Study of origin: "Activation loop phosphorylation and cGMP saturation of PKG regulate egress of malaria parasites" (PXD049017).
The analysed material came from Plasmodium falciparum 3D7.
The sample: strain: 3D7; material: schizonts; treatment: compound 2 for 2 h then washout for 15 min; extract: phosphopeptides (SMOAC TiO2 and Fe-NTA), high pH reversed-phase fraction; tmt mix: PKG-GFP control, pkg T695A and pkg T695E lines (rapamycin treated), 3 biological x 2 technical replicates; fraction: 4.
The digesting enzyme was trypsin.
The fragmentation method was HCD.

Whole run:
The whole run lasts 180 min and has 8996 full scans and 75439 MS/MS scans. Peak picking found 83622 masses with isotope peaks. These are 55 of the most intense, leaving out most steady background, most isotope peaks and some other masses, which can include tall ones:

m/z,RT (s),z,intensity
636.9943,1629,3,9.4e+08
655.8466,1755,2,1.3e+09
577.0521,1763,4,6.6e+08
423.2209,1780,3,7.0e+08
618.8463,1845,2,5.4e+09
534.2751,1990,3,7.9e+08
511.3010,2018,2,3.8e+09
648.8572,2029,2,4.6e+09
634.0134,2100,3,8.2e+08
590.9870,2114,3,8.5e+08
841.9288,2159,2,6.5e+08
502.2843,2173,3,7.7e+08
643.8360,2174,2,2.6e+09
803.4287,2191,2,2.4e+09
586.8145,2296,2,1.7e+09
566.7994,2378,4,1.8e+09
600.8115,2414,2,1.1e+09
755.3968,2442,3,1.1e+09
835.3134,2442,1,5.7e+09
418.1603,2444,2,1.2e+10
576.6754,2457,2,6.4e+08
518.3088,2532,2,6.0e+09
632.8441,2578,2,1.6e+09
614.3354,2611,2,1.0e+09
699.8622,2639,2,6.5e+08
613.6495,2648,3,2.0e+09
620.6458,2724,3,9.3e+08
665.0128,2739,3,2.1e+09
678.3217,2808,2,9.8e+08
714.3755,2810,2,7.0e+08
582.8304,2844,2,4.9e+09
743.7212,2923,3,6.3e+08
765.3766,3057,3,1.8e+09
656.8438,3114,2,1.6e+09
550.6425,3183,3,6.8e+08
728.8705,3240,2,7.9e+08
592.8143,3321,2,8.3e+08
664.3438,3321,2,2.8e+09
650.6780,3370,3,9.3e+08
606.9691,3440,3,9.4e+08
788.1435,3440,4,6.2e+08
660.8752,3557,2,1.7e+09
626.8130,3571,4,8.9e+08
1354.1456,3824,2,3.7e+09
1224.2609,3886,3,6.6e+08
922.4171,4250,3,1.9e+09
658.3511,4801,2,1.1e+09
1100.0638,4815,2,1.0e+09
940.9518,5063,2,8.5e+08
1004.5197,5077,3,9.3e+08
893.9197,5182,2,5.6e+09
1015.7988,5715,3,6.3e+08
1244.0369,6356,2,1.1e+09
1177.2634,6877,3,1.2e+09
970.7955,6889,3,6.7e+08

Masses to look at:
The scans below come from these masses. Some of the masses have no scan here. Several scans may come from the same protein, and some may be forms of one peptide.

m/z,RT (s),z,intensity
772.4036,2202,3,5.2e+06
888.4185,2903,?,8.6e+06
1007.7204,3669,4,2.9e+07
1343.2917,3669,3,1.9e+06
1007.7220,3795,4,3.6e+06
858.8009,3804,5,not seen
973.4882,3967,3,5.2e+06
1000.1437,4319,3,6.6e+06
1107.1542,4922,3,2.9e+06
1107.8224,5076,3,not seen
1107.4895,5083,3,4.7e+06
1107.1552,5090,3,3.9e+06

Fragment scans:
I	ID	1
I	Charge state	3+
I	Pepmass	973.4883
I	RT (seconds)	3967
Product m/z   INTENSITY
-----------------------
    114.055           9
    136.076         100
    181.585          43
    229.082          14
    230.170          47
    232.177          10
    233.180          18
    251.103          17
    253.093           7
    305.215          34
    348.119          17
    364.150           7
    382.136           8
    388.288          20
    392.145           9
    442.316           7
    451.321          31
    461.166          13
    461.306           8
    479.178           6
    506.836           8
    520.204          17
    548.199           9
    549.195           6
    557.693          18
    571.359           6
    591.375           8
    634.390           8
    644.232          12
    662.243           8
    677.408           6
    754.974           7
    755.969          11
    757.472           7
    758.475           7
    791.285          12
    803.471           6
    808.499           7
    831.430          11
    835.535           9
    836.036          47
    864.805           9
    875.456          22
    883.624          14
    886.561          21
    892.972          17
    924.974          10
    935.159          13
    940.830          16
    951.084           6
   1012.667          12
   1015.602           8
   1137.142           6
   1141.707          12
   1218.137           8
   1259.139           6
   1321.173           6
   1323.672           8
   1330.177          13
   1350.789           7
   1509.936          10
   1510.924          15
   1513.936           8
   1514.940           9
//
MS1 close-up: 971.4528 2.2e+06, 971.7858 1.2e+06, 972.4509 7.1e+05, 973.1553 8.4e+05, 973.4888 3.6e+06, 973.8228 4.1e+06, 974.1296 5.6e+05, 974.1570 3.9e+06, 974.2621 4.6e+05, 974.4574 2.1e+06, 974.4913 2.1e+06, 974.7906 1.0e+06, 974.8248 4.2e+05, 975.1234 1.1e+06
Assignments: 114.055 is b1+ | 136.076 is imm(Y) | 229.082 is b2+ | 251.103 is internal-YS | 305.215 is whole tag | 364.150 is a3+ | 392.145 is b3+ | 442.316 is y2++ | 451.321 is y1+ | 461.166 is b4-H2O+ | 479.178 is b4+ | 506.836 is y3++ | 548.199 is b5-H3PO4+ | 571.359 is y4++ | 662.243 is b6-H3PO4+ | 791.285 is b7-H3PO4+ | 836.036 is y6++ | 883.624 is y2+ | 886.561 is y7++ | 940.830 is prec-H3PO4+++ | 951.084 is y8++ | 1012.667 is y3+ | 1015.602 is y9++ | 1137.142 is y11++ | 1141.707 is y4+
Best candidate: [Acetyl]-ADYSS[Phospho]NEEETPK[TMTpro]EEK[TMTpro]K[TMTpro]
Conf.: 75%
Other candidates: [Acetyl]-ADYS[Phospho]SNEEETPK[TMTpro]EEK[TMTpro]K[TMTpro] 20%

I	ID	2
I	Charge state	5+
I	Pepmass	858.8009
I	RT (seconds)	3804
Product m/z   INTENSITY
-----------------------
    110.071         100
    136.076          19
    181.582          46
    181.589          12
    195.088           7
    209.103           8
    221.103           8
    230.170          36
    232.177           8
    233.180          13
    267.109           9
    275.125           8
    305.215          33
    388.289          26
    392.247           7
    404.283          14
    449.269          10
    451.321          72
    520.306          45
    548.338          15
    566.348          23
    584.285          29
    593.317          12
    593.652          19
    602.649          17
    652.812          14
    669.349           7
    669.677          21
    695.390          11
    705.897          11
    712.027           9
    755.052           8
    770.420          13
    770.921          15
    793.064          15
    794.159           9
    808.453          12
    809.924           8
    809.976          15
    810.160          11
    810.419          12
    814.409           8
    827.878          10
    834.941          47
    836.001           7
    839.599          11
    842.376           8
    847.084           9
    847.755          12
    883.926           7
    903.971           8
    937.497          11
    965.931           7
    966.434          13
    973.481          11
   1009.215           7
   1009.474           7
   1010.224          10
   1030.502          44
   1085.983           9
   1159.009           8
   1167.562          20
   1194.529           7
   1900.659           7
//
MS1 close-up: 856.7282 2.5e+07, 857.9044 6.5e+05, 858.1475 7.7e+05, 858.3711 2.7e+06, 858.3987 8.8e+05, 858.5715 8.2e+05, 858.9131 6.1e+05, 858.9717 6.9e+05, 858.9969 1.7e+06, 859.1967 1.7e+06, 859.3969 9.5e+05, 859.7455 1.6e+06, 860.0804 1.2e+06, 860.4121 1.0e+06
Assignments: 110.071 is imm(H) | 136.076 is imm(Y) | 195.088 is internal-HG | 209.103 is internal-HA | 267.109 is internal-EH | 275.125 is internal-HH | 305.215 is whole tag | 392.247 is b1+ | 449.269 is b2+ | 451.321 is y1+ | 520.306 is b3+ | 548.338 is y2-H2O+ | 566.348 is y2+ | 584.285 is y7++ | 652.812 is y8++ | 695.390 is y3+ | 705.897 is b8-H3PO4++ | 770.420 is b9-H3PO4++ | 770.921 is b9-H3PO4++ M+1 | 834.941 is b10-H3PO4++ | 883.926 is b10++ | 965.931 is y13++ | 966.434 is y13++ M+1 | 973.481 is y5+ | 1030.502 is y6+ | 1167.562 is y7+
Best candidate: [TMTpro]-SGAPYK[TMTpro]S[Phospho]EEEHAEQQNYYGEHHGDYEDK[TMTpro]
Conf.: 90%

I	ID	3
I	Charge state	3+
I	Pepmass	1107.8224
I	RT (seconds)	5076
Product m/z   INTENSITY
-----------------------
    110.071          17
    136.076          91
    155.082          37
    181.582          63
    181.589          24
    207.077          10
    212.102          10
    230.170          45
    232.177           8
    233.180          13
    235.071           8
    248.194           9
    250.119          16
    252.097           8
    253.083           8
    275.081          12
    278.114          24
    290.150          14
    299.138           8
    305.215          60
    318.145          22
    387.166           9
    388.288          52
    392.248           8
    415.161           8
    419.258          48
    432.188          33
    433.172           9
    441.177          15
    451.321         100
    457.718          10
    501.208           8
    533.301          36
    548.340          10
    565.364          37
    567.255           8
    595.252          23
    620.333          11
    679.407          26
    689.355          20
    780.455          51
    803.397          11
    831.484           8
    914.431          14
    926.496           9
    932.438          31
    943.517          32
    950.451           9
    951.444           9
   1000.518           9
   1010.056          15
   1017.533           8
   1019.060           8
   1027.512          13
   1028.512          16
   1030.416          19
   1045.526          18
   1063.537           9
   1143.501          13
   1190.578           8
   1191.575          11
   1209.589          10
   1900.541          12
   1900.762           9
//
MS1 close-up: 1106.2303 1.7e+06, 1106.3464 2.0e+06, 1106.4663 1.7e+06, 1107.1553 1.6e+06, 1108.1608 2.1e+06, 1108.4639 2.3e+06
Assignments: 136.076 is imm(Y) | 155.082 is internal-PG | 212.102 is internal-NP | 250.119 is internal-YN-CO | 275.081 is internal-C[Carbamidomethyl]N | 278.114 is internal-YN | 305.215 is whole tag | 318.145 is internal-PGY | 419.258 is b1+ | 432.188 is internal-NPGY | 441.177 is internal-YNY | 451.321 is y1+ | 533.301 is b2+ | 548.340 is y2-NH3+ | 565.364 is y2+ | 595.252 is internal-PGYNY | 620.333 is b3+ | 679.407 is y3+ | 689.355 is b4-H3PO4+ | 780.455 is y4+ | 803.397 is b5-H3PO4+ | 926.496 is y5-NH3+ | 932.438 is b6-H3PO4+ | 943.517 is y5+ | 1030.416 is b6+ | 1045.526 is b7-H3PO4+ | 1143.501 is b7+
Best candidate: [TMTpro]-NNSS[Phospho]NEIYSDC[Carbamidomethyl]NPGYNYYTNNK[TMTpro] selected as M+2
Conf.: 95%

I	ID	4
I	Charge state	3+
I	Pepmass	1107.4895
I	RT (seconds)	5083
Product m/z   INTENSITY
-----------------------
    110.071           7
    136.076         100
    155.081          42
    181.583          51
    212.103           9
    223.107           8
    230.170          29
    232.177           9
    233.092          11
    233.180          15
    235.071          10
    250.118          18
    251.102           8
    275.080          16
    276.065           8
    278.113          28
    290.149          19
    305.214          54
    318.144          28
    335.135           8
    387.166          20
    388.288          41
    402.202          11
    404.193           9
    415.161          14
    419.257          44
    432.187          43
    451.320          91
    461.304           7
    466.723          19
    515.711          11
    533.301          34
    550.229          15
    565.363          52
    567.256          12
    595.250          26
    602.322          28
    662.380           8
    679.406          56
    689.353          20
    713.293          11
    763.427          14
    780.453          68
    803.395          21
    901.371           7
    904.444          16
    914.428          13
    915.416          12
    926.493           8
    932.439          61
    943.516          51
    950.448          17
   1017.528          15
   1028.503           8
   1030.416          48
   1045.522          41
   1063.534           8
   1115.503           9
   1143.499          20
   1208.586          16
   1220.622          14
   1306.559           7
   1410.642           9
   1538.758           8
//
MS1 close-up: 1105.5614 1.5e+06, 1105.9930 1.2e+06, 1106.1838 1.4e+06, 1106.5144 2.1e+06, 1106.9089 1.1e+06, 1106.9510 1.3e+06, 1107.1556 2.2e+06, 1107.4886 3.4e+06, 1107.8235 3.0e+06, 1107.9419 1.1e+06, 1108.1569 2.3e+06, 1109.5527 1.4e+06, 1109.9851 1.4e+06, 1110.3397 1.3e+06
Assignments: 136.076 is imm(Y) | 155.081 is internal-PG | 212.103 is internal-NP | 223.107 is internal-YS-CO | 233.092 is internal-YS-H2O | 250.118 is internal-YN-CO | 251.102 is internal-YS | 275.080 is internal-C[Carbamidomethyl]N | 276.065 is internal-DC[Carbamidomethyl] | 278.113 is internal-YN | 305.214 is whole tag | 318.144 is internal-PGY | 335.135 is internal-GYN | 419.257 is b1+ | 432.187 is internal-NPGY | 451.320 is y1+ | 533.301 is b2+ | 565.363 is y2+ | 595.250 is internal-PGYNY | 602.322 is b3-H3PO4+ | 662.380 is y3-NH3+ | 679.406 is y3+ | 689.353 is b4-H3PO4+ | 763.427 is y4-NH3+ | 780.453 is y4+ | 803.395 is b5-H3PO4+ | 901.371 is b5+ | 926.493 is y5-NH3+ | 932.439 is b6-H3PO4+ | 943.516 is y5+ | 1030.416 is b6+ | 1045.522 is b7-H3PO4+ | 1115.503 is a7+ | 1143.499 is b7+ | 1208.586 is b8-H3PO4+ | 1220.622 is y7+ | 1306.559 is b8+ | 1410.642 is b10-H3PO4+
Best candidate: [TMTpro]-NNS[Phospho]SNEIYSDC[Carbamidomethyl]NPGYNYYTNNK[TMTpro] selected as M+1
Conf.: 80%
Other candidates: [TMTpro]-NNSS[Phospho]NEIYSDC[Carbamidomethyl]NPGYNYYTNNK[TMTpro] selected as M+1 20%

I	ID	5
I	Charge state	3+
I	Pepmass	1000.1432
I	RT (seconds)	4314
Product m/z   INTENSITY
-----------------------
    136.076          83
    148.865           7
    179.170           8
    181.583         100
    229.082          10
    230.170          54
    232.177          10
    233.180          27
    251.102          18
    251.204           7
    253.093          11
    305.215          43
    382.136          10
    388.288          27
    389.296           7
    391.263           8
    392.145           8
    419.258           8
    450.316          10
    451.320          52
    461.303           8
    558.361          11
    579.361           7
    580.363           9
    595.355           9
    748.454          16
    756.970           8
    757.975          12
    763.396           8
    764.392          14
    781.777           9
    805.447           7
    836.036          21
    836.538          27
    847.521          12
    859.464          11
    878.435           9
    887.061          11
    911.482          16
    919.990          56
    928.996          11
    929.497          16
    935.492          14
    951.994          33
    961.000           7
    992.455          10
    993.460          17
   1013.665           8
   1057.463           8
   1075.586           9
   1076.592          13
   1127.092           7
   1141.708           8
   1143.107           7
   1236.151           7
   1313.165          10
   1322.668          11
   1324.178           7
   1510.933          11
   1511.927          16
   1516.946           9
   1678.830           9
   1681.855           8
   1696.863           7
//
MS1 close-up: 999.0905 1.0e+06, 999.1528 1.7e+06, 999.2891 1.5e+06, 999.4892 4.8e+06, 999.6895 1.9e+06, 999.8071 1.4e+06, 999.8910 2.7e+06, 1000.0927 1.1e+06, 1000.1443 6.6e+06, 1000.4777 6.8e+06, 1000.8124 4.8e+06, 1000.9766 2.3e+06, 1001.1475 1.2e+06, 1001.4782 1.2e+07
Assignments: 136.076 is imm(Y) | 229.082 is b2+ | 305.215 is whole tag | 392.145 is b3+ | 451.320 is y1+ | 836.036 is y6++ | 836.538 is y6++ M+1 | 1141.708 is y4+
Best candidate: [Acetyl]-ADYS[Phospho]SNEEET[Phospho]PK[TMTpro]EEK[TMTpro]K[TMTpro]
Conf.: 30%
Other candidates: [Acetyl]-ADYS[Phospho]S[Phospho]NEEETPK[TMTpro]EEK[TMTpro]K[TMTpro] 30%; [Acetyl]-ADYSS[Phospho]NEEET[Phospho]PK[TMTpro]EEK[TMTpro]K[TMTpro] 25%; none of these 15%

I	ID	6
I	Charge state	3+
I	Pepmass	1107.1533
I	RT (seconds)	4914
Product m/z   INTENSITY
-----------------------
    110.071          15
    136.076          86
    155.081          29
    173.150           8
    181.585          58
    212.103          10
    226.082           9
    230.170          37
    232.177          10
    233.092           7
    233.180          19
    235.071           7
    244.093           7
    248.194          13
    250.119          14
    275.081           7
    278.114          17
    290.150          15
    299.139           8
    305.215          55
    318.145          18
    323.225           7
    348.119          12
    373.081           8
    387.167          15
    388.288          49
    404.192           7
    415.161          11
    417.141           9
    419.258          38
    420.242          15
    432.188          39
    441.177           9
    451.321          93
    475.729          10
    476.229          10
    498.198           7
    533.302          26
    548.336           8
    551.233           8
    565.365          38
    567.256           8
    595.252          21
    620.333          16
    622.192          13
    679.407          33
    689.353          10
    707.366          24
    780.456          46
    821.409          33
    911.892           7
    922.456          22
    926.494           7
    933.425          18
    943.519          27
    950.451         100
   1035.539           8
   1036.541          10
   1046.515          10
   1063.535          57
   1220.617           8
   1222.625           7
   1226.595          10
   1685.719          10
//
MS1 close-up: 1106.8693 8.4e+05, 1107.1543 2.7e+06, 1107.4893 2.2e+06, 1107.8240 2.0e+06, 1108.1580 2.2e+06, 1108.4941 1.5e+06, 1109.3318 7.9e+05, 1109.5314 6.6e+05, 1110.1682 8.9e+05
Assignments: 136.076 is imm(Y) | 155.081 is internal-PG | 212.103 is internal-NP | 226.082 is internal-NE-H2O | 244.093 is internal-NE | 250.119 is internal-YN-CO | 275.081 is internal-C[Carbamidomethyl]N | 278.114 is internal-YN | 305.215 is whole tag | 318.145 is internal-PGY | 419.258 is b1+ | 432.188 is internal-NPGY | 441.177 is internal-YNY | 451.321 is y1+ | 498.198 is internal-GYNY | 533.302 is b2+ | 548.336 is y2-NH3+ | 565.365 is y2+ | 595.252 is internal-PGYNY | 620.333 is b3+ | 679.407 is y3+ | 689.353 is b4-H2O+ | 707.366 is b4+ | 780.456 is y4+ | 821.409 is b5+ | 922.456 is a6+ | 926.494 is y5-NH3+ | 933.425 is b6-NH3+ | 943.519 is y5+ | 950.451 is b6+ | 1035.539 is a7+ | 1036.541 is a7+ M+1 | 1046.515 is b7-NH3+ | 1063.535 is b7+ | 1220.617 is y7+ | 1226.595 is b8+
Best candidate: [TMTpro]-NNSSNEIYS[Phospho]DC[Carbamidomethyl]NPGYNYYTNNK[TMTpro]
Conf.: 75%
Other candidates: [TMTpro]-NNSSNEIYSDC[Carbamidomethyl]NPGY[Phospho]NYYTNNK[TMTpro] 20%

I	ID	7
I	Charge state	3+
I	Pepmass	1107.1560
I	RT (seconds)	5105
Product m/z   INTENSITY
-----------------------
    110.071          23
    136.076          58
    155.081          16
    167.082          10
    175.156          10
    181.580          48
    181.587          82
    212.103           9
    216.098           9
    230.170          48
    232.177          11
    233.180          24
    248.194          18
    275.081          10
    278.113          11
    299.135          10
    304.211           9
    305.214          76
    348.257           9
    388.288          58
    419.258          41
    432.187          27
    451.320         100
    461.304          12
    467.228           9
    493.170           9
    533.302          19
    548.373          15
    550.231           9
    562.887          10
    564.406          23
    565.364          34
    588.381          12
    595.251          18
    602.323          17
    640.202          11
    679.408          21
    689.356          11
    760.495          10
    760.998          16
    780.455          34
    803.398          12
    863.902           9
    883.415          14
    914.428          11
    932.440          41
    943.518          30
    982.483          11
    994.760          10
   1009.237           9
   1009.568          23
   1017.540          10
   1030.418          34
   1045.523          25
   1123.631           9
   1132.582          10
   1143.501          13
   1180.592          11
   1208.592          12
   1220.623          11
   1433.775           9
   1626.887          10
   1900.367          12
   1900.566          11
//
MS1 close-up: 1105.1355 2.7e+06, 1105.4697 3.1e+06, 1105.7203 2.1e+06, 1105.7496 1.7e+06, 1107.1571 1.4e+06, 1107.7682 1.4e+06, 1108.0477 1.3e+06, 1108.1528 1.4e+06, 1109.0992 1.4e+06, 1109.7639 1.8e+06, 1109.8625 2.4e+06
Assignments: 136.076 is imm(Y) | 305.214 is whole tag | 419.258 is b1+ | 432.187 is internal-NPGY | 451.320 is y1+ | 533.302 is b2+ | 565.364 is y2+ | 595.251 is internal-PGYNY | 602.323 is b3-H3PO4+ | 679.408 is y3+ | 689.356 is b4-H3PO4+ | 780.455 is y4+ | 803.398 is b5-H3PO4+ | 932.440 is b6-H3PO4+ | 943.518 is y5+ | 1030.418 is b6+ | 1045.523 is b7-H3PO4+ | 1143.501 is b7+ | 1208.592 is b8-H3PO4+ | 1220.623 is y7+
Best candidate: [TMTpro]-NNS[Phospho]SNEIYSDC[Carbamidomethyl]NPGYNYYTNNK[TMTpro]
Conf.: 75%
Other candidates: [TMTpro]-NNSS[Phospho]NEIYSDC[Carbamidomethyl]NPGYNYYTNNK[TMTpro] 25%

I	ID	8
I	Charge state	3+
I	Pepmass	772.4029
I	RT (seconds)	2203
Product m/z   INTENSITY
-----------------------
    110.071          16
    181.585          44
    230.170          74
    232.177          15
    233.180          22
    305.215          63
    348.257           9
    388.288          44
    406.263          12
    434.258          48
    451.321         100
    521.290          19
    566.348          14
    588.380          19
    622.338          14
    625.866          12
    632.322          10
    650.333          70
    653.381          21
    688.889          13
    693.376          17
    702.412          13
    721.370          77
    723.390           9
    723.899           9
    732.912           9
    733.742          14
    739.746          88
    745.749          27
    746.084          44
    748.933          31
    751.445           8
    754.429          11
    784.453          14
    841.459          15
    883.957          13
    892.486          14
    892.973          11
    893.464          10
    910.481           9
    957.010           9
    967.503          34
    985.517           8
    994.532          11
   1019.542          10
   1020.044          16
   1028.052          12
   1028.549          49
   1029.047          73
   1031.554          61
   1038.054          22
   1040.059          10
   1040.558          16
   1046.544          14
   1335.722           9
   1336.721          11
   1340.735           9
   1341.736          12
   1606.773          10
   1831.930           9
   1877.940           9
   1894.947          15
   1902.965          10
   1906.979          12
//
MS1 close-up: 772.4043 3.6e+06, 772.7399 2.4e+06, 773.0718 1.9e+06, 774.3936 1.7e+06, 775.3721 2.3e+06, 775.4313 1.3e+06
Assignments: 305.215 is whole tag | 406.263 is a1+ | 434.258 is b1+ | 451.321 is y1+ | 521.290 is b2+ | 566.348 is y2+ | 622.338 is a3+ | 625.866 is b6++ | 632.322 is b3-H2O+ | 650.333 is b3+ | 653.381 is y3+ | 688.889 is b8-H3PO4++ | 693.376 is a4+ | 721.370 is b4+ | 739.746 is prec-H3PO4+++ | 748.933 is y9-H3PO4++ | 754.429 is y4+ | 784.453 is y10-H3PO4++ | 841.459 is y5+ | 883.957 is b12-H3PO4++ | 892.486 is y12-H3PO4++ | 910.481 is y6-H3PO4+ | 967.503 is y7-H3PO4+
Best candidate: [TMTpro]-ESEAPK[TMTpro]GS[Phospho]STSDK[TMTpro]
Conf.: 99%

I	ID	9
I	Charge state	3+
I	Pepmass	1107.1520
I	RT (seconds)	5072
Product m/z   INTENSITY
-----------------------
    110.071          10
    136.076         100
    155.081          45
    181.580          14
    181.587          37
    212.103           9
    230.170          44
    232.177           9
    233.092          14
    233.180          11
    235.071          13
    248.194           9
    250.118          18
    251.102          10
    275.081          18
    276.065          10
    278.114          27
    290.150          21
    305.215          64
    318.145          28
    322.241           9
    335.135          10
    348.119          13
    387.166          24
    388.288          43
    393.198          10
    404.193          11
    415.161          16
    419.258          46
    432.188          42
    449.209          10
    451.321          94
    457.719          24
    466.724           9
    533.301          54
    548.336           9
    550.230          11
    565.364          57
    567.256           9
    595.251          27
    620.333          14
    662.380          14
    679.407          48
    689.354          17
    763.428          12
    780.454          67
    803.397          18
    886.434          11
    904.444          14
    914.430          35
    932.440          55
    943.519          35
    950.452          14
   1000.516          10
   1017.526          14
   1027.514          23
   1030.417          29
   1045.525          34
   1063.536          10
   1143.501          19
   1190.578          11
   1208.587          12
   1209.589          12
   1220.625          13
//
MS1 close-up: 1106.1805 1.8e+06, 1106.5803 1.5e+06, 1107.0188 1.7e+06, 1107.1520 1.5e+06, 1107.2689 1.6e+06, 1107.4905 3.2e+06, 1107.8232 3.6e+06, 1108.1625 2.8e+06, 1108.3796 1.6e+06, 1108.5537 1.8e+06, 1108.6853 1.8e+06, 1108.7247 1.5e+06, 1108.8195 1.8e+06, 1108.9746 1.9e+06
Assignments: 136.076 is imm(Y) | 155.081 is internal-PG | 212.103 is internal-NP | 233.092 is internal-YS-H2O | 250.118 is internal-YN-CO | 251.102 is internal-YS | 275.081 is internal-C[Carbamidomethyl]N | 276.065 is internal-DC[Carbamidomethyl] | 278.114 is internal-YN | 305.215 is whole tag | 318.145 is internal-PGY | 335.135 is internal-GYN | 419.258 is b1+ | 432.188 is internal-NPGY | 451.321 is y1+ | 533.301 is b2+ | 548.336 is y2-NH3+ | 565.364 is y2+ | 595.251 is internal-PGYNY | 620.333 is b3+ | 662.380 is y3-NH3+ | 679.407 is y3+ | 689.354 is b4-H3PO4+ | 763.428 is y4-NH3+ | 780.454 is y4+ | 803.397 is b5-H3PO4+ | 932.440 is b6-H3PO4+ | 943.519 is y5+ | 1030.417 is b6+ | 1045.525 is b7-H3PO4+ | 1143.501 is b7+ | 1208.587 is b8-H3PO4+ | 1209.589 is b8-H3PO4+ M+1 | 1220.625 is y7+
Best candidate: [TMTpro]-NNSS[Phospho]NEIYSDC[Carbamidomethyl]NPGYNYYTNNK[TMTpro]
Conf.: 95%

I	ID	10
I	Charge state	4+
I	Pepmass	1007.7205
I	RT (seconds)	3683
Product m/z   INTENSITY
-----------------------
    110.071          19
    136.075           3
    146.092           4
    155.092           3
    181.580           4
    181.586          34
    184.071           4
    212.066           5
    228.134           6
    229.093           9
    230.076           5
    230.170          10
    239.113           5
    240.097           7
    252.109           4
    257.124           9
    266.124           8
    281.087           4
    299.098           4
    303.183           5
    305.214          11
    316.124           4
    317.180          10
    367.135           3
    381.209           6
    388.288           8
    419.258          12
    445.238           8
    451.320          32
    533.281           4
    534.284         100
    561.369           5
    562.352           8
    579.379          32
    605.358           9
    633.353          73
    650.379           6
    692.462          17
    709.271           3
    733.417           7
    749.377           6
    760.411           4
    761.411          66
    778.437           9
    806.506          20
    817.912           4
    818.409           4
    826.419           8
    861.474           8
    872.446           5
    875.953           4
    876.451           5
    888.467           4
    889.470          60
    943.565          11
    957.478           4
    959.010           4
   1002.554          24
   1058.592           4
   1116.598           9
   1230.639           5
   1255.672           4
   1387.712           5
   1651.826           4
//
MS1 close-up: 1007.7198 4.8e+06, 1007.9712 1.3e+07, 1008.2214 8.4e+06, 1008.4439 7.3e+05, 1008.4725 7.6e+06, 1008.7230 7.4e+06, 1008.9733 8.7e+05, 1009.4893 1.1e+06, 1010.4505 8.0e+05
Assignments: 110.071 is imm(H) | 136.075 is imm(Y) | 228.134 is internal-VQ | 229.093 is internal-NN | 230.076 is internal-ND | 252.109 is internal-HN | 257.124 is internal-QQ | 266.124 is internal-HQ | 305.214 is whole tag | 316.124 is internal-NNS | 367.135 is internal-NDH | 419.258 is b1+ | 451.320 is y1+ | 534.284 is b2+ | 561.369 is y2-H2O+ | 562.352 is y2-NH3+ | 579.379 is y2+ | 605.358 is a3+ | 633.353 is b3+ | 692.462 is y3+ | 733.417 is a4+ | 761.411 is b4+ | 806.506 is y4+ | 826.419 is y11-H3PO4++ | 861.474 is a5+ | 872.446 is b5-NH3+ | 875.953 is y12-H3PO4++ | 876.451 is y12-H3PO4++ M+1 | 889.470 is b5+ | 943.565 is y5+ | 957.478 is y13-H3PO4++ | 1002.554 is b6+ | 1058.592 is y6+ | 1116.598 is b7+ | 1230.639 is b8+ | 1255.672 is y8-H3PO4+ | 1651.826 is y11-H3PO4+
Best candidate: [TMTpro]-NDVQQINNSQNNNDNYVHQMT[Phospho]NDHNIQK[TMTpro]
Conf.: 99%

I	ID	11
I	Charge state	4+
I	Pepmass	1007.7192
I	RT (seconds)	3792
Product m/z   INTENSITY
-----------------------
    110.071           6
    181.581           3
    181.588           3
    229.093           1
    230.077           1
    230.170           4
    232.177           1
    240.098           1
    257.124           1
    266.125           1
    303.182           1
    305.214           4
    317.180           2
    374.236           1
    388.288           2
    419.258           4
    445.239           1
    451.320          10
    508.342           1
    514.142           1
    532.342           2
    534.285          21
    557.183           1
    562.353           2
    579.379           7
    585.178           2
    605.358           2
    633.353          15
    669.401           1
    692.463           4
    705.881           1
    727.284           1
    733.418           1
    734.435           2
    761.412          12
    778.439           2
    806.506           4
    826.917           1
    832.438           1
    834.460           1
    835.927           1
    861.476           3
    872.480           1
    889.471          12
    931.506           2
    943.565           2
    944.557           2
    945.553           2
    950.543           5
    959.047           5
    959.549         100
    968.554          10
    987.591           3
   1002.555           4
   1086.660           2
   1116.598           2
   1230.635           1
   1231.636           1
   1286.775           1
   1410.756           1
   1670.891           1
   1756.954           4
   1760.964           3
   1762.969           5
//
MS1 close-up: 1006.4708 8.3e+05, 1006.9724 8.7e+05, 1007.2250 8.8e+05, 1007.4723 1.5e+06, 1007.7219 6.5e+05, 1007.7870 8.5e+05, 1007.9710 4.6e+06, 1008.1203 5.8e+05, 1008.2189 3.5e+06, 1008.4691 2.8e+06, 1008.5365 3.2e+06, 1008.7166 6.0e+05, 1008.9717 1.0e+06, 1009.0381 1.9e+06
Same precursor as scan 10, but 2 min later. A modification may sit on another residue here, which would move the fragments between the two sites. Recurring here: scan 10's b6+, b7+, b8+, y1+, y2+, y3+, y4+ and y5+.
Assignments: 110.071 is imm(H) | 305.214 is whole tag | 419.258 is b1+ | 451.320 is y1+ | 534.285 is b2+ | 562.353 is y2-NH3+ | 579.379 is y2+ | 605.358 is a3+ | 633.353 is b3+ | 692.463 is y3+ | 733.418 is a4+ | 761.412 is b4+ | 806.506 is y4+ | 826.917 is y11-NH3++ | 861.476 is a5+ | 889.471 is b5+ | 943.565 is y5+ | 1002.555 is b6+ | 1116.598 is b7+ | 1230.635 is b8+ | 1231.636 is b8+ M+1
Best candidate: [TMTpro]-NDVQQINNS[Phospho]QNNNDNYVHQMTNDHNIQK[TMTpro]
Conf.: 50%
Other candidates: [TMTpro]-NDVQQINNSQNNNDNYVHQMT[Phospho]NDHNIQK[TMTpro] 20%; [TMTpro]-NDVQQINNSQNNNDNY[Phospho]VHQMTNDHNIQK[TMTpro] 15%

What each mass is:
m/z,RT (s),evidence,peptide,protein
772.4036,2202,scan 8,[TMTpro]-ESEAPK[TMTpro]GS[Phospho]STSDK[TMTpro],Ring-exported protein 1 (Q8I2G1)
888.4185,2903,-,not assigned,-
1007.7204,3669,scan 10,[TMTpro]-NDVQQINNSQNNNDNYVHQMT[Phospho]NDHNIQK[TMTpro],H(+)-exporting diphosphatase (Q8I570)
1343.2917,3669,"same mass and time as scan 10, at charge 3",[TMTpro]-NDVQQINNSQNNNDNYVHQMT[Phospho]NDHNIQK[TMTpro],H(+)-exporting diphosphatase (Q8I570)
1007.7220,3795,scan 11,[TMTpro]-NDVQQINNS[Phospho]QNNNDNYVHQMTNDHNIQK[TMTpro] (site uncertain),H(+)-exporting diphosphatase (Q8I570)
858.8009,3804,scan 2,[TMTpro]-SGAPYK[TMTpro]S[Phospho]EEEHAEQQNYYGEHHGDYEDK[TMTpro],Ring-exported protein 1 (Q8I2G1)
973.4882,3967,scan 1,[Acetyl]-ADYSS[Phospho]NEEETPK[TMTpro]EEK[TMTpro]K[TMTpro] (site uncertain),Ring-exported protein 1 (Q8I2G1)
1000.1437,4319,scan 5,[Acetyl]-ADYS[Phospho]SNEEET[Phospho]PK[TMTpro]EEK[TMTpro]K[TMTpro] (site uncertain),Ring-exported protein 1 (Q8I2G1)
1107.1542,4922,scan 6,[TMTpro]-NNSSNEIYS[Phospho]DC[Carbamidomethyl]NPGYNYYTNNK[TMTpro] (site uncertain),"Alpha/beta hydrolase, putative (Q8I1Z1)"
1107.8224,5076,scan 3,[TMTpro]-NNSS[Phospho]NEIYSDC[Carbamidomethyl]NPGYNYYTNNK[TMTpro] selected as M+2,"Alpha/beta hydrolase, putative (Q8I1Z1)"
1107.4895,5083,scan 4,[TMTpro]-NNS[Phospho]SNEIYSDC[Carbamidomethyl]NPGYNYYTNNK[TMTpro] selected as M+1 (site uncertain),"Alpha/beta hydrolase, putative (Q8I1Z1)"
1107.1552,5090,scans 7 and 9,[TMTpro]-NNSS[Phospho]NEIYSDC[Carbamidomethyl]NPGYNYYTNNK[TMTpro],"Alpha/beta hydrolase, putative (Q8I1Z1)"

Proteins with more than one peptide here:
- Scans 1, 2, 5 and 8: 3 peptides of Ring-exported protein 1 (PF3D7_0935900, Q8I2G1). These scans cover residues 2-17, 137-164 and 585-597 of its 713 residues.